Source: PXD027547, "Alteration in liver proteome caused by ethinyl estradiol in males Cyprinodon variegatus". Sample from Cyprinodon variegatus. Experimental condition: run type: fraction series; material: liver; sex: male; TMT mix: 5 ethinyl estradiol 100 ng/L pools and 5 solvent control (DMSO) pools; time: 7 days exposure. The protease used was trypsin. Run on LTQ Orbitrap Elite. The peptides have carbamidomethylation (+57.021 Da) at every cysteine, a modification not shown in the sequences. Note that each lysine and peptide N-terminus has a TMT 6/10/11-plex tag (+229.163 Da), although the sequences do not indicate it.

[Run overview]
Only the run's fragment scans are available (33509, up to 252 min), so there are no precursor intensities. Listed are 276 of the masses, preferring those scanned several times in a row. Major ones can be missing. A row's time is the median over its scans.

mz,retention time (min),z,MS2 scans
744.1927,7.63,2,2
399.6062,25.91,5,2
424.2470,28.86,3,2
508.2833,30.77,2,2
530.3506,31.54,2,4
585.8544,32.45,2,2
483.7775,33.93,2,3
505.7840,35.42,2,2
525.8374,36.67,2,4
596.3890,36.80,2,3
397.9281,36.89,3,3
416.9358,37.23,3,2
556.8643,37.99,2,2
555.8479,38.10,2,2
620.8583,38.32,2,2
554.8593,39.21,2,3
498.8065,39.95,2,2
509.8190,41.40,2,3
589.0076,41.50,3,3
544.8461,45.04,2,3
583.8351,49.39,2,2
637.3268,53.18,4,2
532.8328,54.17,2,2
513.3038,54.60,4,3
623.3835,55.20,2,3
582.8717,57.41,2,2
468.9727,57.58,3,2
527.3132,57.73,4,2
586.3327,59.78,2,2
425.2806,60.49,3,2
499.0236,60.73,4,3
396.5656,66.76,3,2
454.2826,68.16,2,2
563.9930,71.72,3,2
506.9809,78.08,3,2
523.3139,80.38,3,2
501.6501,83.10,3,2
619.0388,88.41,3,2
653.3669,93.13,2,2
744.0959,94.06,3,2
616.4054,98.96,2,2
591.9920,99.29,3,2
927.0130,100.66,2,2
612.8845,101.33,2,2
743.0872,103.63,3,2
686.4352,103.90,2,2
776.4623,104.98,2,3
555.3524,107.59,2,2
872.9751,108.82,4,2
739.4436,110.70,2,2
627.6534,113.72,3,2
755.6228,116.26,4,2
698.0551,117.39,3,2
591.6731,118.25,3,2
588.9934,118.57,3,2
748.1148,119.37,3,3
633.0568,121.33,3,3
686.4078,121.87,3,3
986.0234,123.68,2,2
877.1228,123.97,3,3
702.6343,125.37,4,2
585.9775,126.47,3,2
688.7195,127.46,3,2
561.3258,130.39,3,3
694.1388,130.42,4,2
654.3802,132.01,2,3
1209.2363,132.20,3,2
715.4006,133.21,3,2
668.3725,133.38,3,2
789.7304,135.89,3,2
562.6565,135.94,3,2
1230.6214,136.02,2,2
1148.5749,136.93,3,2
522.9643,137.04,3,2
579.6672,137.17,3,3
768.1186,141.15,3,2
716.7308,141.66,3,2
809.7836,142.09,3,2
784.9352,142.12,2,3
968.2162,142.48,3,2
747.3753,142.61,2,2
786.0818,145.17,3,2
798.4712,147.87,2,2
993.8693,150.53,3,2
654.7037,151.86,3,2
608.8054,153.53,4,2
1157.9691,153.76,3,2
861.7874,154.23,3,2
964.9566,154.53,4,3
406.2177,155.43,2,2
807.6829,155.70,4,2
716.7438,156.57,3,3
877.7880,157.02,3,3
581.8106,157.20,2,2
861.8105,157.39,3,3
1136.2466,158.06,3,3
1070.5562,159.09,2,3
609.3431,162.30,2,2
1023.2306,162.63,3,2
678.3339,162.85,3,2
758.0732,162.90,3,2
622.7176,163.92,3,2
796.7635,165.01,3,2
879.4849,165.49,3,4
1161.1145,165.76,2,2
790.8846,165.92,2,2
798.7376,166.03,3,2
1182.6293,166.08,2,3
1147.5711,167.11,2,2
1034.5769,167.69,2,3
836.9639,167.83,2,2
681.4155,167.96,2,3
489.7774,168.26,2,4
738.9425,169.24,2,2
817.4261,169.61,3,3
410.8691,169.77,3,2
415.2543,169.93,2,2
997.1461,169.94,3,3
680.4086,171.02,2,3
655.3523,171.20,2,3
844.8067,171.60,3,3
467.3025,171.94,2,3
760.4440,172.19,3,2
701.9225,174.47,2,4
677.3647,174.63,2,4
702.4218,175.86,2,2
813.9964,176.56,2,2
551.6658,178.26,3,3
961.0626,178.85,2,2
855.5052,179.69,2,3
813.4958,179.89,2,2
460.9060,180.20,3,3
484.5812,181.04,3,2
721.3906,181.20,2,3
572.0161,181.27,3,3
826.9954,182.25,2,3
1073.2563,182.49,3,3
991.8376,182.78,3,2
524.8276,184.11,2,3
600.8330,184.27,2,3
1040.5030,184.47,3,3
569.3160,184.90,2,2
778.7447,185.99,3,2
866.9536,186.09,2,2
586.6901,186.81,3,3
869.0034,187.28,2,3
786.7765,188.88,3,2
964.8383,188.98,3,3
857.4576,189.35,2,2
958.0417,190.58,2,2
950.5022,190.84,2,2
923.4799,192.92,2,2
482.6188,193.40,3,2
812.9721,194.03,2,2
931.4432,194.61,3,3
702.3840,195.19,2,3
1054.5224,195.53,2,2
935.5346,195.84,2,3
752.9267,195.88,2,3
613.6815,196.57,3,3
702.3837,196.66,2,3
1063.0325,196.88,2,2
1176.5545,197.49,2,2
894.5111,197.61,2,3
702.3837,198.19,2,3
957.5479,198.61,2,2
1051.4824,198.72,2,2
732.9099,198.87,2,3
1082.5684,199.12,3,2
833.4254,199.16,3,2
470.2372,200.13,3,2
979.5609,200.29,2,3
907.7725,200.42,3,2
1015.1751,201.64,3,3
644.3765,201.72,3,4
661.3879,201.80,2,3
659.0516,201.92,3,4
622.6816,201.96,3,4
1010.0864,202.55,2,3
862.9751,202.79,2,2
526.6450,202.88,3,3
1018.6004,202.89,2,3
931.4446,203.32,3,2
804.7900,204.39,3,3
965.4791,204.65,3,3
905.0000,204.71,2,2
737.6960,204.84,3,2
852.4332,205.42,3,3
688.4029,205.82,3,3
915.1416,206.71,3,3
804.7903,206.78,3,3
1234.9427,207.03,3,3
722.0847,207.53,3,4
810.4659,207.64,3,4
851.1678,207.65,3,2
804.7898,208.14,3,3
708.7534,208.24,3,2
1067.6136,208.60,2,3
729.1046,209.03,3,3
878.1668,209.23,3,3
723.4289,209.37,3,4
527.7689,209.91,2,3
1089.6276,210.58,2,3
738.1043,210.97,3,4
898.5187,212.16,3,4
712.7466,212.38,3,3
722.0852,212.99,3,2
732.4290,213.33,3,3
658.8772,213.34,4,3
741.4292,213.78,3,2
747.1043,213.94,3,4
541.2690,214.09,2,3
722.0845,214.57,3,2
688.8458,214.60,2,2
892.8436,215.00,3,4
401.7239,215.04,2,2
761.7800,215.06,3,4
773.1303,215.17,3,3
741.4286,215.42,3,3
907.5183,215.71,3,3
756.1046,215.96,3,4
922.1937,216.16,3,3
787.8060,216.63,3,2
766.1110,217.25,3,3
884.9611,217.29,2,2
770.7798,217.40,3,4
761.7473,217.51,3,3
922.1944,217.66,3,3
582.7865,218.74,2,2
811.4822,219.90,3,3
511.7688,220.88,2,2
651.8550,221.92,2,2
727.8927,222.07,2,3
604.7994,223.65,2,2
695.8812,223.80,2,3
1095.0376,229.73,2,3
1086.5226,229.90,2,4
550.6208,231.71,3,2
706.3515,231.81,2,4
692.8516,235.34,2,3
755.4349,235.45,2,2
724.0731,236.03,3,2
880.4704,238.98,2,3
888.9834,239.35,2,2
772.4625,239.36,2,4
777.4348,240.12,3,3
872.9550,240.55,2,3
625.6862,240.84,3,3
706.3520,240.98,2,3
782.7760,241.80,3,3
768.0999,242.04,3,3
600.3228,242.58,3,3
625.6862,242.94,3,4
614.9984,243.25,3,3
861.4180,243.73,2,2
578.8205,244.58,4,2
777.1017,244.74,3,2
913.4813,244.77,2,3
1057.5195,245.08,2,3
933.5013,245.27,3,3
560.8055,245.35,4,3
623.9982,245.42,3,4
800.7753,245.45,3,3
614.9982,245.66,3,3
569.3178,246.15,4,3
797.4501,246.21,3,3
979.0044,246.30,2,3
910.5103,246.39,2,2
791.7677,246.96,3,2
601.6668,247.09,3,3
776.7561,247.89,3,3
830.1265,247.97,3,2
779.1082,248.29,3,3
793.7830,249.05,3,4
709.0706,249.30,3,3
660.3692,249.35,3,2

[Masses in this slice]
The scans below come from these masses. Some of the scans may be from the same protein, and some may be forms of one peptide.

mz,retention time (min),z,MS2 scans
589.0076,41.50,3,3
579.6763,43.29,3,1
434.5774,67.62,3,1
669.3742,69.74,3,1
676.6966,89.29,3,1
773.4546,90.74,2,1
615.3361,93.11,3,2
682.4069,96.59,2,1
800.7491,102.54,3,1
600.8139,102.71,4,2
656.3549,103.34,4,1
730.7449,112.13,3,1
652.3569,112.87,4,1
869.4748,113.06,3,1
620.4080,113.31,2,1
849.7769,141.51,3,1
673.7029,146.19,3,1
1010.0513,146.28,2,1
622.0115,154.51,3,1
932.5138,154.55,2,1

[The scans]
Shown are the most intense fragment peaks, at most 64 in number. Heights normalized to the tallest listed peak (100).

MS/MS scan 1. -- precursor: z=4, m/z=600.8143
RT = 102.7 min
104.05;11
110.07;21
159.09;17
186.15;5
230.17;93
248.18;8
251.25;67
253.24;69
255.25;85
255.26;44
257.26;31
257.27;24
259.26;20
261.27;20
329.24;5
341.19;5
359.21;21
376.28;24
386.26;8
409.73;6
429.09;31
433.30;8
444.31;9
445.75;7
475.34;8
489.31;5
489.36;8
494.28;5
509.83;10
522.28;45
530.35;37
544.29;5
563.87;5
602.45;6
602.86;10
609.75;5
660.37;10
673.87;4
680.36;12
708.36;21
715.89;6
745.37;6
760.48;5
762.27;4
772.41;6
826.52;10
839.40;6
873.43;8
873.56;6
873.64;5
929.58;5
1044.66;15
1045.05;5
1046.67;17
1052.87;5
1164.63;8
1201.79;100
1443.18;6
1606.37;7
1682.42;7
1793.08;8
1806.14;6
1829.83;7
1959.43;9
Interpretation: EYWMNQDGEMKPGK, near certain, 99%
Protein: Activated RNA polymerase II transcriptional coactivator p15 (A0A3Q2GQN5)
Ion assignments:
376.28 → y1 +K
433.30 → y2 +G
530.35 → y3 +P
444.31 → y4²⁺ +K
509.83 → y5²⁺ +M
602.86 → y7²⁺ +GE
660.37 → y8²⁺ +D
359.21 → b1 +E
522.28 → b2 +Y
708.36 → b3 +W
839.40 → b4 +M
715.89 → y9-NH3²⁺
772.41 → y10-H2O²⁺
494.28 → a2
680.36 → a3
104.05 → imm. M
159.09 → imm. W
230.17 → cleaved tag

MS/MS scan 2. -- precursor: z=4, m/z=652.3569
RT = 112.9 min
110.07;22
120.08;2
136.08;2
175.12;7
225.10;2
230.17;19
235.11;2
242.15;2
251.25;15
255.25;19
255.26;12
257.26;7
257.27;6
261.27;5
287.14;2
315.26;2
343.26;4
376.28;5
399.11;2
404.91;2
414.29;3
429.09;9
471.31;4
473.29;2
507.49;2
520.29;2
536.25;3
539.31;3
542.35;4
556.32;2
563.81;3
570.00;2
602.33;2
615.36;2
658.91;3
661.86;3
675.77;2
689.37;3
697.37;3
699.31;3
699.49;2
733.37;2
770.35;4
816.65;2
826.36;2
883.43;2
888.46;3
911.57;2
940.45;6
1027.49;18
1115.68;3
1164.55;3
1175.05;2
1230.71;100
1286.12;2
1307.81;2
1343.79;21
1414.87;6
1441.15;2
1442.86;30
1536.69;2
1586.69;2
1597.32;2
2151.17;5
Interpretation: IAGASEKDIVHSGLAYTMER, near certain, 99%
Protein: Glutamate dehydrogenase (A0A3Q2DEG7)
Ion assignments:
175.12 → y1 +R
536.25 → y4 +TME
699.31 → y5 +Y
770.35 → y6 +A
940.45 → y8 +GL
1027.49 → y9 +S
1164.55 → y10 +H
343.26 → b1 +I
414.29 → b2 +A
471.31 → b3 +G
542.35 → b4 +A
1115.68 → b7 +SEK
1230.71 → b8 +D
1343.79 → b9 +I
1442.86 → b10 +V
556.32 → b12³⁺ +HS
287.14 → y2-NH3
315.26 → a1
1414.87 → a10
225.10 → internal-HS
235.11 → internal-AY
242.15 → internal-GLA
473.29 → internal-KD
602.33 → internal-EKD
689.37 → internal-SEKD
110.07 → imm. H
136.08 → imm. Y
230.17 → cleaved tag

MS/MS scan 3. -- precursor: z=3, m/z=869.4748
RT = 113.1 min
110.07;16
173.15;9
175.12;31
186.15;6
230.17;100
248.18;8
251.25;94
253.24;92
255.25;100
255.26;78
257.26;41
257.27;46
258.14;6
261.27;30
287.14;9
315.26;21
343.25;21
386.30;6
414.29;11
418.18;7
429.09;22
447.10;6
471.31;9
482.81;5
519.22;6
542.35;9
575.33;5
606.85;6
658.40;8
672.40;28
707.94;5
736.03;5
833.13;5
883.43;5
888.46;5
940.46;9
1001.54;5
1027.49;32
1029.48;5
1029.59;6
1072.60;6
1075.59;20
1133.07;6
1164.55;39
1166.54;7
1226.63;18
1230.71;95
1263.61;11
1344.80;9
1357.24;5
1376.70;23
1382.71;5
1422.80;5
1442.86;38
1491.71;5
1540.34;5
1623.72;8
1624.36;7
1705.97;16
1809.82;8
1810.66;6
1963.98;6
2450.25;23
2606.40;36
Same neutral mass as scan 2, at another charge and at about the same time. Recurring here: scan 2's b3, b4, b8, b10, y1, y8, y9 and y10.
Interpretation: IAGASEKDIVHSGLAYTMER, near certain, 99%
Protein: Glutamate dehydrogenase (A0A3Q2DEG7)
Ion assignments:
175.12 → y1 +R
883.43 → y7
940.46 → y8 +G
1027.49 → y9 +S
1164.55 → y10 +H
1263.61 → y11 +V
1376.70 → y12 +I
343.25 → b1 +I
414.29 → b2 +A
471.31 → b3 +G
542.35 → b4 +A
1230.71 → b8
672.40 → b9²⁺ +I
1442.86 → b10 +V
287.14 → y2-NH3
418.18 → y3-NH3
519.22 → y4-NH3
606.85 → b8-H2O²⁺
1705.97 → b13-H2O
315.26 → a1
386.30 → a2
2606.40 → precursor
258.14 → internal-SGL
110.07 → imm. H
230.17 → cleaved tag

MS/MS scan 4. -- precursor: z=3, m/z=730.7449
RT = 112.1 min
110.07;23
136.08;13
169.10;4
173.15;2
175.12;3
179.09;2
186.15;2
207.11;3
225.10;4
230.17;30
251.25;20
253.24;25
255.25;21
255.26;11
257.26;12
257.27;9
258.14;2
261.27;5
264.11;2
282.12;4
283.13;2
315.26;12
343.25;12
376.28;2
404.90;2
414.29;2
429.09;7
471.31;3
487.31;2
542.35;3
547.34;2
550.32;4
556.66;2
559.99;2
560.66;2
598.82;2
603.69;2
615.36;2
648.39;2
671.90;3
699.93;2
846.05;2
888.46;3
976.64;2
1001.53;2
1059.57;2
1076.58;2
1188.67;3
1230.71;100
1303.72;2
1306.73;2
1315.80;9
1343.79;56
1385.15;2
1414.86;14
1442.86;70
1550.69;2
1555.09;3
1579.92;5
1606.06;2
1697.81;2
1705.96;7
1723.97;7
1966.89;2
Against scan 2, the neutral mass is about 416.19 Da lighter. Recurring here: scan 2's b1, b2, b3, b4, b8, b9 and b10. Shifted by that mass: that scan's y5 to 283.13 (y2 here).
Interpretation: IAGASEKDIVHSGLAYT, near certain, 99%
Protein: Glutamate dehydrogenase (A0A3Q2DEG7)
Ion assignments:
283.13 → y2 +YT
343.25 → b1 +I
414.29 → b2 +A
471.31 → b3 +G
542.35 → b4 +A
1230.71 → b8
1343.79 → b9 +I
1442.86 → b10 +V
1579.92 → b11 +H
1723.97 → b13 +SG
1705.96 → b13-H2O
315.26 → a1
1315.80 → a9
1414.86 → a10
225.10 → internal-HS
258.14 → internal-SGL
264.11 → internal-HSG-H2O
282.12 → internal-HSG
487.31 → internal-EK
110.07 → imm. H
136.08 → imm. Y
230.17 → cleaved tag

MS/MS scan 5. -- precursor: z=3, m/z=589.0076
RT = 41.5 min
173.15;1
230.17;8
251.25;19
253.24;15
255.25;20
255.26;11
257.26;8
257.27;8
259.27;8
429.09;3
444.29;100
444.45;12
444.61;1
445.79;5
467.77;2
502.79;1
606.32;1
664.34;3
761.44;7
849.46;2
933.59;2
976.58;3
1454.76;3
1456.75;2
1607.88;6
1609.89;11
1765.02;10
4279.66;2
Interpretation: GGESSKPGGSSK, toss-up, 60%
Protein: Activated RNA polymerase II transcriptional coactivator p15 (A0A3Q2GQN5), if the peptide is right
Ion assignments:
761.44 → y6
502.79 → b6²⁺
1765.02 → precursor
230.17 → cleaved tag

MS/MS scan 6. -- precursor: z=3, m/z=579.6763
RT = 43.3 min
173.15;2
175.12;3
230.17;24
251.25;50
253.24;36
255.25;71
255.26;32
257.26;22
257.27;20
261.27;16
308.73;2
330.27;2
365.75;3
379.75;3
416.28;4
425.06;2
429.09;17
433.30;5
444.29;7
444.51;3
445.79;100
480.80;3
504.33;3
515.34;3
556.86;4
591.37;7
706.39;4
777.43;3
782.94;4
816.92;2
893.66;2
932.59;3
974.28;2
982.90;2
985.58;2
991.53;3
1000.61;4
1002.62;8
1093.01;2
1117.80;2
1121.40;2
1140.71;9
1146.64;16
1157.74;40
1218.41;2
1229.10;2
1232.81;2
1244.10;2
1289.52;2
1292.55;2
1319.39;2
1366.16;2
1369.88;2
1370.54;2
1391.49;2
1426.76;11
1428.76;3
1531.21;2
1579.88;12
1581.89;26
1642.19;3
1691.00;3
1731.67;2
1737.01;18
Interpretation: GKNTTADSAGK, very likely, 90%
Protein: threonine--tRNA ligase (A0A3Q2CWQ3)
Ion assignments:
433.30 → y2 +GK
504.33 → y3 +A
591.37 → y4 +S
706.39 → y5 +D
777.43 → y6 +A
379.75 → b3²⁺ +GKN
480.80 → b5²⁺ +TT
1146.64 → b7 +AD
1737.01 → precursor
230.17 → cleaved tag

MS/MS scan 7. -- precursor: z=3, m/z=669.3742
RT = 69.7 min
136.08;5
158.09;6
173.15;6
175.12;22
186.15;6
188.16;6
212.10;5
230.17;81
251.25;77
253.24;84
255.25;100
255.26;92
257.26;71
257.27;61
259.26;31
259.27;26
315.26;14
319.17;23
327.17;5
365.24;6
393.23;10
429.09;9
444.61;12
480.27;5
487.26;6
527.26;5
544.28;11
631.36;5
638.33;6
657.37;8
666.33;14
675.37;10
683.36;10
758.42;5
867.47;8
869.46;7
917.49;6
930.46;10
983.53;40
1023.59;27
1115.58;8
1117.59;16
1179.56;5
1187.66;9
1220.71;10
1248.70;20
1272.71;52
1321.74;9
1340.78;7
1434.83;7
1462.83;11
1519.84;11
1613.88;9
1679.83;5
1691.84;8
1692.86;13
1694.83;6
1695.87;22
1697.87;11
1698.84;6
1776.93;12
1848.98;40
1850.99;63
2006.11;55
Interpretation: YSGEKPQTLGPNTR, near certain, 99%
Protein: UDP-glucuronosyltransferase (A0A3Q2D3P6)
Ion assignments:
175.12 → y1 +R
487.26 → y4 +PNT
544.28 → y5 +G
657.37 → y6 +L
758.42 → y7 +T
983.53 → y9 +PQ
1340.78 → y10 +K
1613.88 → y13 +SGE
393.23 → b1 +Y
480.27 → b2 +S
666.33 → b4 +GE
1023.59 → b5 +K
1248.70 → b7 +PQ
675.37 → b8²⁺ +T
1462.83 → b9 +L
1519.84 → b10 +G
158.09 → y1-NH3
527.26 → y5-NH3
365.24 → a1
638.33 → a4
1220.71 → a7
1434.83 → a9
2006.11 → precursor
136.08 → imm. Y
230.17 → cleaved tag

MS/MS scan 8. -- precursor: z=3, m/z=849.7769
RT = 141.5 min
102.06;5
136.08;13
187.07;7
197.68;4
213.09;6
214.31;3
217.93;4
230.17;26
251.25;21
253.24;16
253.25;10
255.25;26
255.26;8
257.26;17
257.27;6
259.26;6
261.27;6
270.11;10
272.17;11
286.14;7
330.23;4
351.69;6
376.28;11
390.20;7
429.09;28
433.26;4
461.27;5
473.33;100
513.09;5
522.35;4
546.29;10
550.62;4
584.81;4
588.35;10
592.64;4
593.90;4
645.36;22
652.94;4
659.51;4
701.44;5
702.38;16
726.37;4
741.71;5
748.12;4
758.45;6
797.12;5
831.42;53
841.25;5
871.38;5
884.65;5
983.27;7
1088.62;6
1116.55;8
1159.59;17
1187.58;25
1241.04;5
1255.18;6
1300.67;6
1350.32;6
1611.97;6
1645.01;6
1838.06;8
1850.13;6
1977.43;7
Interpretation: CVGVGEIDGAIYNPDGIDPK, near certain, 99%
Protein: Glutamate dehydrogenase (A0A3Q2DEG7)
Ion assignments:
376.28 → y1 +K
473.33 → y2 +P
588.35 → y3 +D
701.44 → y4 +I
758.45 → y5 +G
390.20 → b1 +C
546.29 → b3 +VG
645.36 → b4 +V
702.38 → b5 +G
831.42 → b6 +E
1116.55 → b9 +IDG
1187.58 → b10 +A
1300.67 → b11 +I
461.27 → a2
1159.59 → a10
187.07 → internal-GE
213.09 → internal-PD
270.11 → internal-PDG
286.14 → internal-VGE
102.06 → imm. E
136.08 → imm. Y
230.17 → cleaved tag

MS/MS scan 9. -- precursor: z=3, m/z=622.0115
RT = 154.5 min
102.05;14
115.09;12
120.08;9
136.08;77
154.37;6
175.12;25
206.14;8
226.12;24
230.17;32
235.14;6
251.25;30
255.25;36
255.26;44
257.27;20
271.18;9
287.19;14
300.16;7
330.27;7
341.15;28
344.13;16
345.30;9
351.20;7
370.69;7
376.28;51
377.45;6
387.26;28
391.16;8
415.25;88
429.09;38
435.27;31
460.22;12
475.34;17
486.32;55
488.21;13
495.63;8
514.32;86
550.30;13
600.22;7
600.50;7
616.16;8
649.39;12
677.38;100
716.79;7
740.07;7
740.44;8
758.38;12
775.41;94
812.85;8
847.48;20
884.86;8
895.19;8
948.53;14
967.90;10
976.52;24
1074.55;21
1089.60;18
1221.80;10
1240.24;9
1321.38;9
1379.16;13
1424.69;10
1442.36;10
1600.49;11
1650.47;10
Interpretation: GQVYIGELPQDFLR, near certain, 99%
Protein: Toll interacting protein (A0A3Q2G211)
Ion assignments:
175.12 → y1 +R
435.27 → y3 +FL
550.30 → y4 +D
775.41 → y6 +PQ
1074.55 → y9 +GEL
287.19 → b1 +G
415.25 → b2 +Q
514.32 → b3 +V
677.38 → b4 +Y
847.48 → b6 +IG
976.52 → b7 +E
1089.60 → b8 +L
271.18 → y2-NH3
758.38 → y6-NH3
387.26 → a2
486.32 → a3
649.39 → a4
948.53 → a7
226.12 → internal-PQ
300.16 → internal-IGE
341.15 → internal-PQD
391.16 → internal-QDF
488.21 → internal-PQDF
102.05 → imm. E
120.08 → imm. F
136.08 → imm. Y
230.17 → cleaved tag

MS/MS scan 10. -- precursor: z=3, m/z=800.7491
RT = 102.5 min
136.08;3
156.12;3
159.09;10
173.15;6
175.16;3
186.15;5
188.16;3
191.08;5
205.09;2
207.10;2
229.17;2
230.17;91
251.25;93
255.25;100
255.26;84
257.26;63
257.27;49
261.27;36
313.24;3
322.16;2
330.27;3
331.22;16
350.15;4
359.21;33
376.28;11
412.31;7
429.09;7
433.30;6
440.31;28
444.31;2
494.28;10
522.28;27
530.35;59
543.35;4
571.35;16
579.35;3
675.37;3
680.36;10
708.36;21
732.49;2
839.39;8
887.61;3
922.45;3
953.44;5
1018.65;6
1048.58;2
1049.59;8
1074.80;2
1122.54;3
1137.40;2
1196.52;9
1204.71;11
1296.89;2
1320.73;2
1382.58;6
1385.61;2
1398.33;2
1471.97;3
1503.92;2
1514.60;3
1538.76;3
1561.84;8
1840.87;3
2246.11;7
Same neutral mass as scan 1, at another charge and at about the same time. Recurring here: scan 1's b1, b2, b3, b4, y1, y2, y3 and y4²⁺.
Interpretation: EYWMNQDGEMKPGK, near certain, 99%
Protein: Activated RNA polymerase II transcriptional coactivator p15 (A0A3Q2GQN5)
Ion assignments:
376.28 → y1 +K
433.30 → y2 +G
530.35 → y3 +P
887.61 → y4 +K
444.31 → y4²⁺
1018.65 → y5 +M
1204.71 → y7 +GE
1561.84 → y10 +NQD
359.21 → b1 +E
522.28 → b2 +Y
708.36 → b3 +W
839.39 → b4 +M
953.44 → b5 +N
1196.52 → b7 +QD
1382.58 → b9 +GE
331.22 → a1
494.28 → a2
680.36 → a3
675.37 → internal-GEMK
136.08 → imm. Y
159.09 → imm. W
230.17 → cleaved tag

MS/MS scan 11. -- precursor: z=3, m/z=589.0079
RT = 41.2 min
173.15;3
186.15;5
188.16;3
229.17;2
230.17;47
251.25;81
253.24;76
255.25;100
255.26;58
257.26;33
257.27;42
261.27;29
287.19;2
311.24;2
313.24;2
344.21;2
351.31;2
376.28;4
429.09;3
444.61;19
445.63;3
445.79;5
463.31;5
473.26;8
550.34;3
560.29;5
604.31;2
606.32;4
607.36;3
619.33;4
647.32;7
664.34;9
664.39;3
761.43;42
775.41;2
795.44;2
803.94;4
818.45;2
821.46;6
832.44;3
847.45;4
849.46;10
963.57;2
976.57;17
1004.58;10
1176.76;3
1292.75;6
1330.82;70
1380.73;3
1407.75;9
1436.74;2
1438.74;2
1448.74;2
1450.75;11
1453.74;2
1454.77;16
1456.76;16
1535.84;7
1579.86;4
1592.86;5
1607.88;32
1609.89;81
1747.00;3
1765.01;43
Interpretation: GGESSKPGGSSK, very likely, 90%
Protein: Activated RNA polymerase II transcriptional coactivator p15 (A0A3Q2GQN5)
Ion assignments:
376.28 → y1 +K
463.31 → y2 +S
550.34 → y3 +S
607.36 → y4 +G
761.43 → y6 +PG
1292.75 → y9 +SSK
287.19 → b1 +G
344.21 → b2 +G
473.26 → b3 +E
560.29 → b4 +S
647.32 → b5 +S
1004.58 → b6 +K
619.33 → a5
1765.01 → precursor
230.17 → cleaved tag

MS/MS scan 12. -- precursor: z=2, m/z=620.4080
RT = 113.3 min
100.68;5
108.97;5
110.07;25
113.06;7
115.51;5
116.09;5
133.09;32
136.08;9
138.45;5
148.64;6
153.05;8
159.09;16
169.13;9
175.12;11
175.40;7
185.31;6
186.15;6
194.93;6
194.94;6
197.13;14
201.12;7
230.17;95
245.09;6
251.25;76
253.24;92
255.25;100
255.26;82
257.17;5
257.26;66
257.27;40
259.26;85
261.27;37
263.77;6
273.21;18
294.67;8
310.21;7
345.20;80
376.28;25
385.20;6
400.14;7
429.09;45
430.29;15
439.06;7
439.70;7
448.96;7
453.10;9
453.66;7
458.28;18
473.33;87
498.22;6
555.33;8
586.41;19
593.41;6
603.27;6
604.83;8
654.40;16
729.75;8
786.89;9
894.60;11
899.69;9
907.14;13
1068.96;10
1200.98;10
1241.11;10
Interpretation: not identified

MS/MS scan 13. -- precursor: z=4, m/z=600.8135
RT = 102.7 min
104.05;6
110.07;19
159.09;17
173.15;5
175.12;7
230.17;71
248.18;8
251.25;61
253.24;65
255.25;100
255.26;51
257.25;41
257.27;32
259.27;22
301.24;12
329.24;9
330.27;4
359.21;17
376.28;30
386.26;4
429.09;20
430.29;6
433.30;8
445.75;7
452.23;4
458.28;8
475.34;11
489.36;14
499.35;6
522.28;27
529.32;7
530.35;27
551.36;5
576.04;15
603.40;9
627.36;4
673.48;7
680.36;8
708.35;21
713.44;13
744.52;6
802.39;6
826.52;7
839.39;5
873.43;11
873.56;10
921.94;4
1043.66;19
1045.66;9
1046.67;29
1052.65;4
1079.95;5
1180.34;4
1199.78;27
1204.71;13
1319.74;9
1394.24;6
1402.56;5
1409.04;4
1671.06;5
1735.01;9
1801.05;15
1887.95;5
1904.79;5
The same neutral mass as scan 10, in a different charge state and at about the same time. The peaks in common include that scan's b1, b2, b3, b4, y1, y2, y3 and y7.
Interpretation: EYWMNQDGEMKPGK, near certain, 99%
Protein: Activated RNA polymerase II transcriptional coactivator p15 (A0A3Q2GQN5)
Ion assignments:
376.28 → y1 +K
433.30 → y2 +G
530.35 → y3 +P
1204.71 → y7
1319.74 → y8 +D
359.21 → b1 +E
522.28 → b2 +Y
708.35 → b3 +W
839.39 → b4 +M
680.36 → a3
104.05 → imm. M
159.09 → imm. W
230.17 → cleaved tag

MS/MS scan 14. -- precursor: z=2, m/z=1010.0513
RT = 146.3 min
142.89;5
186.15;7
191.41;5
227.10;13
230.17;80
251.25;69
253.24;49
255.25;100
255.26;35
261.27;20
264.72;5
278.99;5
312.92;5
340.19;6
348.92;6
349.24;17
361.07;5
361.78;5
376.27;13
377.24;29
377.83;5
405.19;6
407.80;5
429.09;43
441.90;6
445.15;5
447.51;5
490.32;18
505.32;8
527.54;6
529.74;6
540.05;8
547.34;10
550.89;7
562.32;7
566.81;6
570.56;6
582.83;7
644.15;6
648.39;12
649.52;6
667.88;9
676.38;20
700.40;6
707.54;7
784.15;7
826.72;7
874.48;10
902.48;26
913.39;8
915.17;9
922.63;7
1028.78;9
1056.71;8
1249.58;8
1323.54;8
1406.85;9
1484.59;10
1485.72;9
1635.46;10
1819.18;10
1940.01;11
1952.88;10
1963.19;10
Interpretation: FLGEPEIWNQAEK, near certain, 99%
Protein: threonine--tRNA ligase (A0A3Q2CWQ3)
Ion assignments:
376.27 → y1 +K
505.32 → y2 +E
377.24 → b1 +F
490.32 → b2 +L
547.34 → b3 +G
676.38 → b4 +E
902.48 → b6 +PE
349.24 → a1
648.39 → a4
874.48 → a6
230.17 → cleaved tag

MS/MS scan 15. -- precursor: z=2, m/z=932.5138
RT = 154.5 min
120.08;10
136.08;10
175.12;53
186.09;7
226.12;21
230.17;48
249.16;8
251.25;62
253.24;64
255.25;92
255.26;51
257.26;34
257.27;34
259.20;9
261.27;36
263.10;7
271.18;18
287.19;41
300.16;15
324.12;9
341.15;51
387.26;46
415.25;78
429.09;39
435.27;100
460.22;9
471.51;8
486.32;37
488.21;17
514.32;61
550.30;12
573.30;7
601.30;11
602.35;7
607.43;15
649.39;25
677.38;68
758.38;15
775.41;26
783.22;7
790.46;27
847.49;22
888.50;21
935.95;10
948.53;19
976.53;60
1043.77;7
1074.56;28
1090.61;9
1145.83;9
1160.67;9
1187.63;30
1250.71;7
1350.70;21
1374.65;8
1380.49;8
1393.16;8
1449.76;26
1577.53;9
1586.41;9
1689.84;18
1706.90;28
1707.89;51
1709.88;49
Same neutral mass as scan 9, in a different charge state and at about the same time. Shared peaks include scan 9's b4, b6, b7, y1, y3, y4, y6 and y9.
Interpretation: GQVYIGELPQDFLR, near certain, 99%
Protein: Toll interacting protein (A0A3Q2G211)
Ion assignments:
175.12 → y1 +R
435.27 → y3 +FL
550.30 → y4 +D
775.41 → y6 +PQ
888.50 → y7 +L
1074.56 → y9 +GE
1187.63 → y10 +I
1350.70 → y11 +Y
1449.76 → y12 +V
287.19 → b1 +G
415.25 → b2 +Q
514.32 → b3 +V
677.38 → b4 +Y
790.46 → b5 +I
847.49 → b6 +G
976.53 → b7 +E
271.18 → y2-NH3
758.38 → y6-NH3
259.20 → a1
387.26 → a2
486.32 → a3
649.39 → a4
948.53 → a7
226.12 → internal-PQ
263.10 → internal-DF
300.16 → internal-IGE
341.15 → internal-PQD
488.21 → internal-PQDF
601.30 → internal-PQDFL
120.08 → imm. F
136.08 → imm. Y
230.17 → cleaved tag

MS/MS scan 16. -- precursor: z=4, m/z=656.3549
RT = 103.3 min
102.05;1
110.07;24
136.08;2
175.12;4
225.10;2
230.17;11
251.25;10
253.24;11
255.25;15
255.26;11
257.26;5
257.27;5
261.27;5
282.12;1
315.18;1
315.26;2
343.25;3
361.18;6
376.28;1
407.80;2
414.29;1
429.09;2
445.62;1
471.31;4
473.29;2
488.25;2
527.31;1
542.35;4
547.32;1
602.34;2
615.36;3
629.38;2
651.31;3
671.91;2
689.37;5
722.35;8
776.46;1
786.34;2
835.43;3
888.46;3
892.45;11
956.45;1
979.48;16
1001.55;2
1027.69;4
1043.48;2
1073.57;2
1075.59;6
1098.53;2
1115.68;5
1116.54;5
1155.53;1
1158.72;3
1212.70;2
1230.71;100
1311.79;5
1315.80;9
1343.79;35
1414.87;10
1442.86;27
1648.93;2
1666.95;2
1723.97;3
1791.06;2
Compared with scan 3, the neutral mass is about 15.99 Da heavier. Shared peaks include scan 3's b1, b2, b3, b4, b8, b10 and y1. Shifted by that mass: that scan's y8 to 956.45, y9 to 1043.48.
Interpretation: IAGASEKDIVHSGLAYTM[Oxidation]ER, near certain, 99%
Protein: Glutamate dehydrogenase (A0A3Q2DEG7)
Ion assignments:
175.12 → y1 +R
786.34 → y6
956.45 → y8 +GL
1043.48 → y9 +S
343.25 → b1 +I
414.29 → b2 +A
471.31 → b3 +G
542.35 → b4 +A
629.38 → b5 +S
1115.68 → b7 +EK
1230.71 → b8 +D
1343.79 → b9 +I
1442.86 → b10 +V
527.31 → b11³⁺ +H
1666.95 → b12 +S
1723.97 → b13 +G
488.25 → y4-CH4SO
651.31 → y5-CH4SO
722.35 → y6-CH4SO
835.43 → y7-CH4SO
892.45 → y8-CH4SO
979.48 → y9-CH4SO
1116.54 → y10-CH4SO
1212.70 → b8-H2O
1648.93 → b12-H2O
315.26 → a1
1315.80 → a9
1414.87 → a10
225.10 → internal-HS
282.12 → internal-HSG
473.29 → internal-KD
602.34 → internal-EKD
689.37 → internal-SEKD
102.05 → imm. E
110.07 → imm. H
136.08 → imm. Y
230.17 → cleaved tag

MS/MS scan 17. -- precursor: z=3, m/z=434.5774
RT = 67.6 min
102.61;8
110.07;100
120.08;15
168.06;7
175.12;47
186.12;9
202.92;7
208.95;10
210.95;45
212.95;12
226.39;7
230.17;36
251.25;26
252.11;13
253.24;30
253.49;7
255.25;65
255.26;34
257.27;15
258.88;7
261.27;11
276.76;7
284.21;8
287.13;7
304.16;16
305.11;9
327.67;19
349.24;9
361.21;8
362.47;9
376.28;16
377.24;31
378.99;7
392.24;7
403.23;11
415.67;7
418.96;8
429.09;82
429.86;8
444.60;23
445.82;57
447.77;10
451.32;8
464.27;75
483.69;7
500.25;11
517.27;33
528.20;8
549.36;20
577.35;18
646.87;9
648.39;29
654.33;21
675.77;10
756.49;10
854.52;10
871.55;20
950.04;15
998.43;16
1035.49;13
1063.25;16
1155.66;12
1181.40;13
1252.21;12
Interpretation: FSIAHNVER, near certain, 99%
Protein: UDP-glucuronosyltransferase (A0A3Q2D3P6)
Ion assignments:
175.12 → y1 +R
304.16 → y2 +E
403.23 → y3 +V
517.27 → y4 +N
654.33 → y5 +H
327.67 → y5²⁺
377.24 → b1 +F
464.27 → b2 +S
577.35 → b3 +I
648.39 → b4 +A
287.13 → y2-NH3
500.25 → y4-NH3
349.24 → a1
549.36 → a3
110.07 → imm. H
120.08 → imm. F
230.17 → cleaved tag

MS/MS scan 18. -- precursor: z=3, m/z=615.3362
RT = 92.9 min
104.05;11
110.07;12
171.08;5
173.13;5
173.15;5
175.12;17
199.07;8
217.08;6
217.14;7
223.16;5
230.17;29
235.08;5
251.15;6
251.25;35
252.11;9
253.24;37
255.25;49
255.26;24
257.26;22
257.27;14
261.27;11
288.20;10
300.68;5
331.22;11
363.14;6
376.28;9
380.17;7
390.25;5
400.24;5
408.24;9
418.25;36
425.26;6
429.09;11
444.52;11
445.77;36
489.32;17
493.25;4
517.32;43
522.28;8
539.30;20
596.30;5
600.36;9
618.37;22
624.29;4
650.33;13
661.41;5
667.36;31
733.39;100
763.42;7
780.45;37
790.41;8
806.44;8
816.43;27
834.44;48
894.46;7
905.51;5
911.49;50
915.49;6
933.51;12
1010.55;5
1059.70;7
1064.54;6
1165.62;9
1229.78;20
Interpretation: TSVTDTVMLQNHLR, near certain, 99%
Protein: Dehydrogenase/reductase (SDR family) member 9 (A0A3Q2DN16)
Ion assignments:
175.12 → y1 +R
288.20 → y2 +L
425.26 → y3 +H
539.30 → y4 +N
667.36 → y5 +Q
780.45 → y6 +L
911.49 → y7 +M
1010.55 → y8 +V
331.22 → b1 +T
418.25 → b2 +S
517.32 → b3 +V
618.37 → b4 +T
733.39 → b5 +D
834.44 → b6 +T
933.51 → b7 +V
1064.54 → b8 +M
408.24 → y3-NH3
522.28 → y4-NH3
650.33 → y5-NH3
763.42 → y6-NH3
894.46 → y7-NH3
400.24 → b2-H2O
600.36 → b4-H2O
816.43 → b6-H2O
915.49 → b7-H2O
390.25 → a2
489.32 → a3
806.44 → a6
905.51 → a7
199.07 → internal-TD-H2O
217.08 → internal-TD
223.16 → internal-HL-CO
251.15 → internal-HL
252.11 → internal-NH
380.17 → internal-QNH
493.25 → internal-LQNH
104.05 → imm. M
110.07 → imm. H
230.17 → cleaved tag

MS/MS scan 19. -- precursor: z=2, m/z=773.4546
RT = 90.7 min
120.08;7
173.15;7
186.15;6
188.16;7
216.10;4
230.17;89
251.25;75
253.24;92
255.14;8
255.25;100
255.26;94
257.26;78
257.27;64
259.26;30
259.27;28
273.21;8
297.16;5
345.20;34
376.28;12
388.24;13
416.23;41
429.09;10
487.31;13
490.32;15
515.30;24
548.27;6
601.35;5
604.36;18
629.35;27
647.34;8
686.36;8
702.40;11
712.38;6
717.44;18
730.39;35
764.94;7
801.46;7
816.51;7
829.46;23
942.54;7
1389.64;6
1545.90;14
Interpretation: DAVNTVINNK, near certain, 99%
Protein: UDP-glucuronosyltransferase (A0A3Q2D3P6)
Ion assignments:
376.28 → y1 +K
490.32 → y2 +N
604.36 → y3 +N
717.44 → y4 +I
816.51 → y5 +V
345.20 → b1 +D
416.23 → b2 +A
515.30 → b3 +V
629.35 → b4 +N
730.39 → b5 +T
829.46 → b6 +V
942.54 → b7 +I
712.38 → b5-H2O
388.24 → a2
487.31 → a3
601.35 → a4
702.40 → a5
801.46 → a6
764.94 → precursor-NH3²⁺
1545.90 → precursor
230.17 → cleaved tag

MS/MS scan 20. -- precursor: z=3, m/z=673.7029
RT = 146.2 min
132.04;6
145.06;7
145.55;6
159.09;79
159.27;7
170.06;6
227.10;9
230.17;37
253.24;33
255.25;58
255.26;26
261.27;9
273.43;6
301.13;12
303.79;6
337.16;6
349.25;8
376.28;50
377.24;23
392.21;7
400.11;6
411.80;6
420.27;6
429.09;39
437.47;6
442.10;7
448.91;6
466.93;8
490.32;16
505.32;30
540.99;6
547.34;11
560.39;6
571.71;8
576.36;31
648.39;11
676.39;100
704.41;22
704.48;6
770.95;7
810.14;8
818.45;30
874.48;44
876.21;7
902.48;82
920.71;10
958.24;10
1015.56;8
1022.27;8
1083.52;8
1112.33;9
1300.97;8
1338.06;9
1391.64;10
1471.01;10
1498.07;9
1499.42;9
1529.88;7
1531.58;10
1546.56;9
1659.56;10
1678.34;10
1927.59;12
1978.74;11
Same neutral mass as scan 14, at another charge and at about the same time. The peaks in common include that scan's b1, b2, b3, b4, b6, y1 and y2.
Interpretation: FLGEPEIWNQAEK, near certain, 99%
Protein: threonine--tRNA ligase (A0A3Q2CWQ3)
Ion assignments:
376.28 → y1 +K
505.32 → y2 +E
576.36 → y3 +A
704.41 → y4 +Q
818.45 → y5 +N
377.24 → b1 +F
490.32 → b2 +L
547.34 → b3 +G
676.39 → b4 +E
902.48 → b6 +PE
1015.56 → b7 +I
349.25 → a1
648.39 → a4
874.48 → a6
227.10 → internal-EP
301.13 → internal-WN
159.09 → imm. W
230.17 → cleaved tag

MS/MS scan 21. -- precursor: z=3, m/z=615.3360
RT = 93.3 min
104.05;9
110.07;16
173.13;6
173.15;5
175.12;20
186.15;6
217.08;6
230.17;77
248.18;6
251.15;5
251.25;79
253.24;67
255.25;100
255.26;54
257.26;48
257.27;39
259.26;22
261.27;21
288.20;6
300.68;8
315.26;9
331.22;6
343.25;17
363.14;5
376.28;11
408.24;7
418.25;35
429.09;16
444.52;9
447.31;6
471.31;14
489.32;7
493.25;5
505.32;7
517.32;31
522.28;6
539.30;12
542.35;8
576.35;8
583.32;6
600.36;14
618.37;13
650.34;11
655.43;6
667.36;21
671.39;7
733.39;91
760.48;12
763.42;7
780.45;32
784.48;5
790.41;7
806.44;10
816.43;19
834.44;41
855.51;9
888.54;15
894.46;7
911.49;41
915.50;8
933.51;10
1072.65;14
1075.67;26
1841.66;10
The same precursor as scan 18 and at about the same time. Recurring here: scan 18's b6, b7, y1, y2, y4, y5, y6 and y7.
Interpretation: TSVTDTVMLQNHLR, near certain, 99%
Protein: Dehydrogenase/reductase (SDR family) member 9 (A0A3Q2DN16)
Ion assignments:
175.12 → y1 +R
288.20 → y2 +L
539.30 → y4 +NH
667.36 → y5 +Q
780.45 → y6 +L
911.49 → y7 +M
331.22 → b1 +T
418.25 → b2 +S
517.32 → b3 +V
618.37 → b4 +T
733.39 → b5 +D
834.44 → b6 +T
933.51 → b7 +V
408.24 → y3-NH3
522.28 → y4-NH3
650.34 → y5-NH3
763.42 → y6-NH3
894.46 → y7-NH3
600.36 → b4-H2O
816.43 → b6-H2O
915.50 → b7-H2O
489.32 → a3
806.44 → a6
493.25 → internal-LQNH
104.05 → imm. M
110.07 → imm. H
230.17 → cleaved tag

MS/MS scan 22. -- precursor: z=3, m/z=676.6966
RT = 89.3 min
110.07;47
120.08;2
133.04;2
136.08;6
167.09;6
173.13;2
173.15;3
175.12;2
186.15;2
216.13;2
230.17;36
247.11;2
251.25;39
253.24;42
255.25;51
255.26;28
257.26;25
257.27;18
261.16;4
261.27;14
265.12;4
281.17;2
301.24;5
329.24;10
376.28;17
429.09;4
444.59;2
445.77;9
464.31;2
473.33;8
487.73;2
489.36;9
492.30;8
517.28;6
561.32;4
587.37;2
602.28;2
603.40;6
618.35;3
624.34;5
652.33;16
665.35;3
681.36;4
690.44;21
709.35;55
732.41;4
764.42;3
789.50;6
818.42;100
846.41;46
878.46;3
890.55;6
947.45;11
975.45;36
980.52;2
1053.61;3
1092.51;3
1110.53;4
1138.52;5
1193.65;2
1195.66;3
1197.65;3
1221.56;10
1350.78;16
Interpretation: VYCGHEYTVSNLK, near certain, 99%
Protein: Hydroxyacylglutathione hydrolase, mitochondrial (A0A3Q2DMT0)
Ion assignments:
376.28 → y1 +K
489.36 → y2 +L
603.40 → y3 +N
690.44 → y4 +S
789.50 → y5 +V
890.55 → y6 +T
1053.61 → y7 +Y
329.24 → b1 +V
492.30 → b2 +Y
652.33 → b3 +C
709.35 → b4 +G
846.41 → b5 +H
975.45 → b6 +E
1138.52 → b7 +Y
1221.56 → b8-H2O
301.24 → a1
464.31 → a2
624.34 → a3
681.36 → a4
818.42 → a5
947.45 → a6
1110.53 → a7
110.07 → imm. H
133.04 → imm. C(cam)
136.08 → imm. Y
230.17 → cleaved tag

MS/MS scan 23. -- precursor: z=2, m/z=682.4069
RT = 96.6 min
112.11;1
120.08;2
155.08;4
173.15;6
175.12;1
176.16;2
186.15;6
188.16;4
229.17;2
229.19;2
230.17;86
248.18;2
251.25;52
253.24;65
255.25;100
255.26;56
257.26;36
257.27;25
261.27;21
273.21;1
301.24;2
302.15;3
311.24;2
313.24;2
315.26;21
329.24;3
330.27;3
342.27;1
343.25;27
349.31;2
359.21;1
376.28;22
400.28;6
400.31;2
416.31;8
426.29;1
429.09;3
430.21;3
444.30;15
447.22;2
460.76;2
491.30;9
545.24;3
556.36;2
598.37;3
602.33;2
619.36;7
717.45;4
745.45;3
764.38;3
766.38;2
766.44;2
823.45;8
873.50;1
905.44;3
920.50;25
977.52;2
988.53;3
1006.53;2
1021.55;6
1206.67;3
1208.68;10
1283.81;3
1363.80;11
Interpretation: LTPGFQDK, near certain, 99%
Protein: Glutamate dehydrogenase (A0A3Q2DEG7)
Ion assignments:
376.28 → y1 +K
491.30 → y2 +D
619.36 → y3 +Q
823.45 → y5 +GF
920.50 → y6 +P
460.76 → y6²⁺
1021.55 → y7 +T
343.25 → b1 +L
444.30 → b2 +T
598.37 → b4 +PG
745.45 → b5 +F
873.50 → b6 +Q
988.53 → b7 +D
602.33 → y3-NH3
426.29 → b2-H2O
315.26 → a1
416.31 → a2
717.45 → a5
1363.80 → precursor
302.15 → internal-PGF
430.21 → internal-PGFQ
545.24 → internal-PGFQD
120.08 → imm. F
230.17 → cleaved tag

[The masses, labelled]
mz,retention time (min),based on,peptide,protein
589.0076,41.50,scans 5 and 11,GGESSKPGGSSK,Activated RNA polymerase II transcriptional coactivator p15 (A0A3Q2GQN5)
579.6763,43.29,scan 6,GKNTTADSAGK,threonine--tRNA ligase (A0A3Q2CWQ3)
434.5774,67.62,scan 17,FSIAHNVER,UDP-glucuronosyltransferase (A0A3Q2D3P6)
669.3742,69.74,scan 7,YSGEKPQTLGPNTR,UDP-glucuronosyltransferase (A0A3Q2D3P6)
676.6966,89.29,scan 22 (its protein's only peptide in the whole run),VYCGHEYTVSNLK,"Hydroxyacylglutathione hydrolase, mitochondrial (A0A3Q2DMT0) (rests on one peptide)"
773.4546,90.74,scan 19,DAVNTVINNK,UDP-glucuronosyltransferase (A0A3Q2D3P6)
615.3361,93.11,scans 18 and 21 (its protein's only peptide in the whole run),TSVTDTVMLQNHLR,Dehydrogenase/reductase (SDR family) member 9 (A0A3Q2DN16) (rests on one peptide)
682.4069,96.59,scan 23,LTPGFQDK,Glutamate dehydrogenase (A0A3Q2DEG7)
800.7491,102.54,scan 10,EYWMNQDGEMKPGK,Activated RNA polymerase II transcriptional coactivator p15 (A0A3Q2GQN5)
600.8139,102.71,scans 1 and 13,EYWMNQDGEMKPGK,Activated RNA polymerase II transcriptional coactivator p15 (A0A3Q2GQN5)
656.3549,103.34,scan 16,IAGASEKDIVHSGLAYTM[Oxidation]ER,Glutamate dehydrogenase (A0A3Q2DEG7)
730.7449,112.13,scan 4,IAGASEKDIVHSGLAYT,Glutamate dehydrogenase (A0A3Q2DEG7)
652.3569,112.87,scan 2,IAGASEKDIVHSGLAYTMER,Glutamate dehydrogenase (A0A3Q2DEG7)
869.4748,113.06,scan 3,IAGASEKDIVHSGLAYTMER,Glutamate dehydrogenase (A0A3Q2DEG7)
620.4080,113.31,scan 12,unassigned,-
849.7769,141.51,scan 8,CVGVGEIDGAIYNPDGIDPK,Glutamate dehydrogenase (A0A3Q2DEG7)
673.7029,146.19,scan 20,FLGEPEIWNQAEK,threonine--tRNA ligase (A0A3Q2CWQ3)
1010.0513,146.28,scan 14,FLGEPEIWNQAEK,threonine--tRNA ligase (A0A3Q2CWQ3)
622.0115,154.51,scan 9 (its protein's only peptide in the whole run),GQVYIGELPQDFLR,Toll interacting protein (A0A3Q2G211) (rests on one peptide)
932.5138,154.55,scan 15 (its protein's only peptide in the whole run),GQVYIGELPQDFLR,Toll interacting protein (A0A3Q2G211) (rests on one peptide)

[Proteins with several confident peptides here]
- Scans 1, 10, 11 and 13: 2 peptides of Activated RNA polymerase II transcriptional coactivator p15 (A0A3Q2GQN5). These scans cover residues 87-98 and 131-144 of its 171 residues. Scan 5 may belong here too.
- Scans 2, 3, 4, 8, 16 and 23: 4 peptides of Glutamate dehydrogenase (A0A3Q2DEG7). These scans cover residues 248-255, 280-299 and 450-469 of its 511 residues.
- Scans 6, 14 and 20: 2 peptides of threonine--tRNA ligase (A0A3Q2CWQ3). These scans cover residues 34-44 and 505-517 of its 723 residues.
- Scans 7, 17 and 19: 3 peptides of UDP-glucuronosyltransferase (A0A3Q2D3P6). These scans cover residues 173-181, 338-351 and 426-435 of its 529 residues.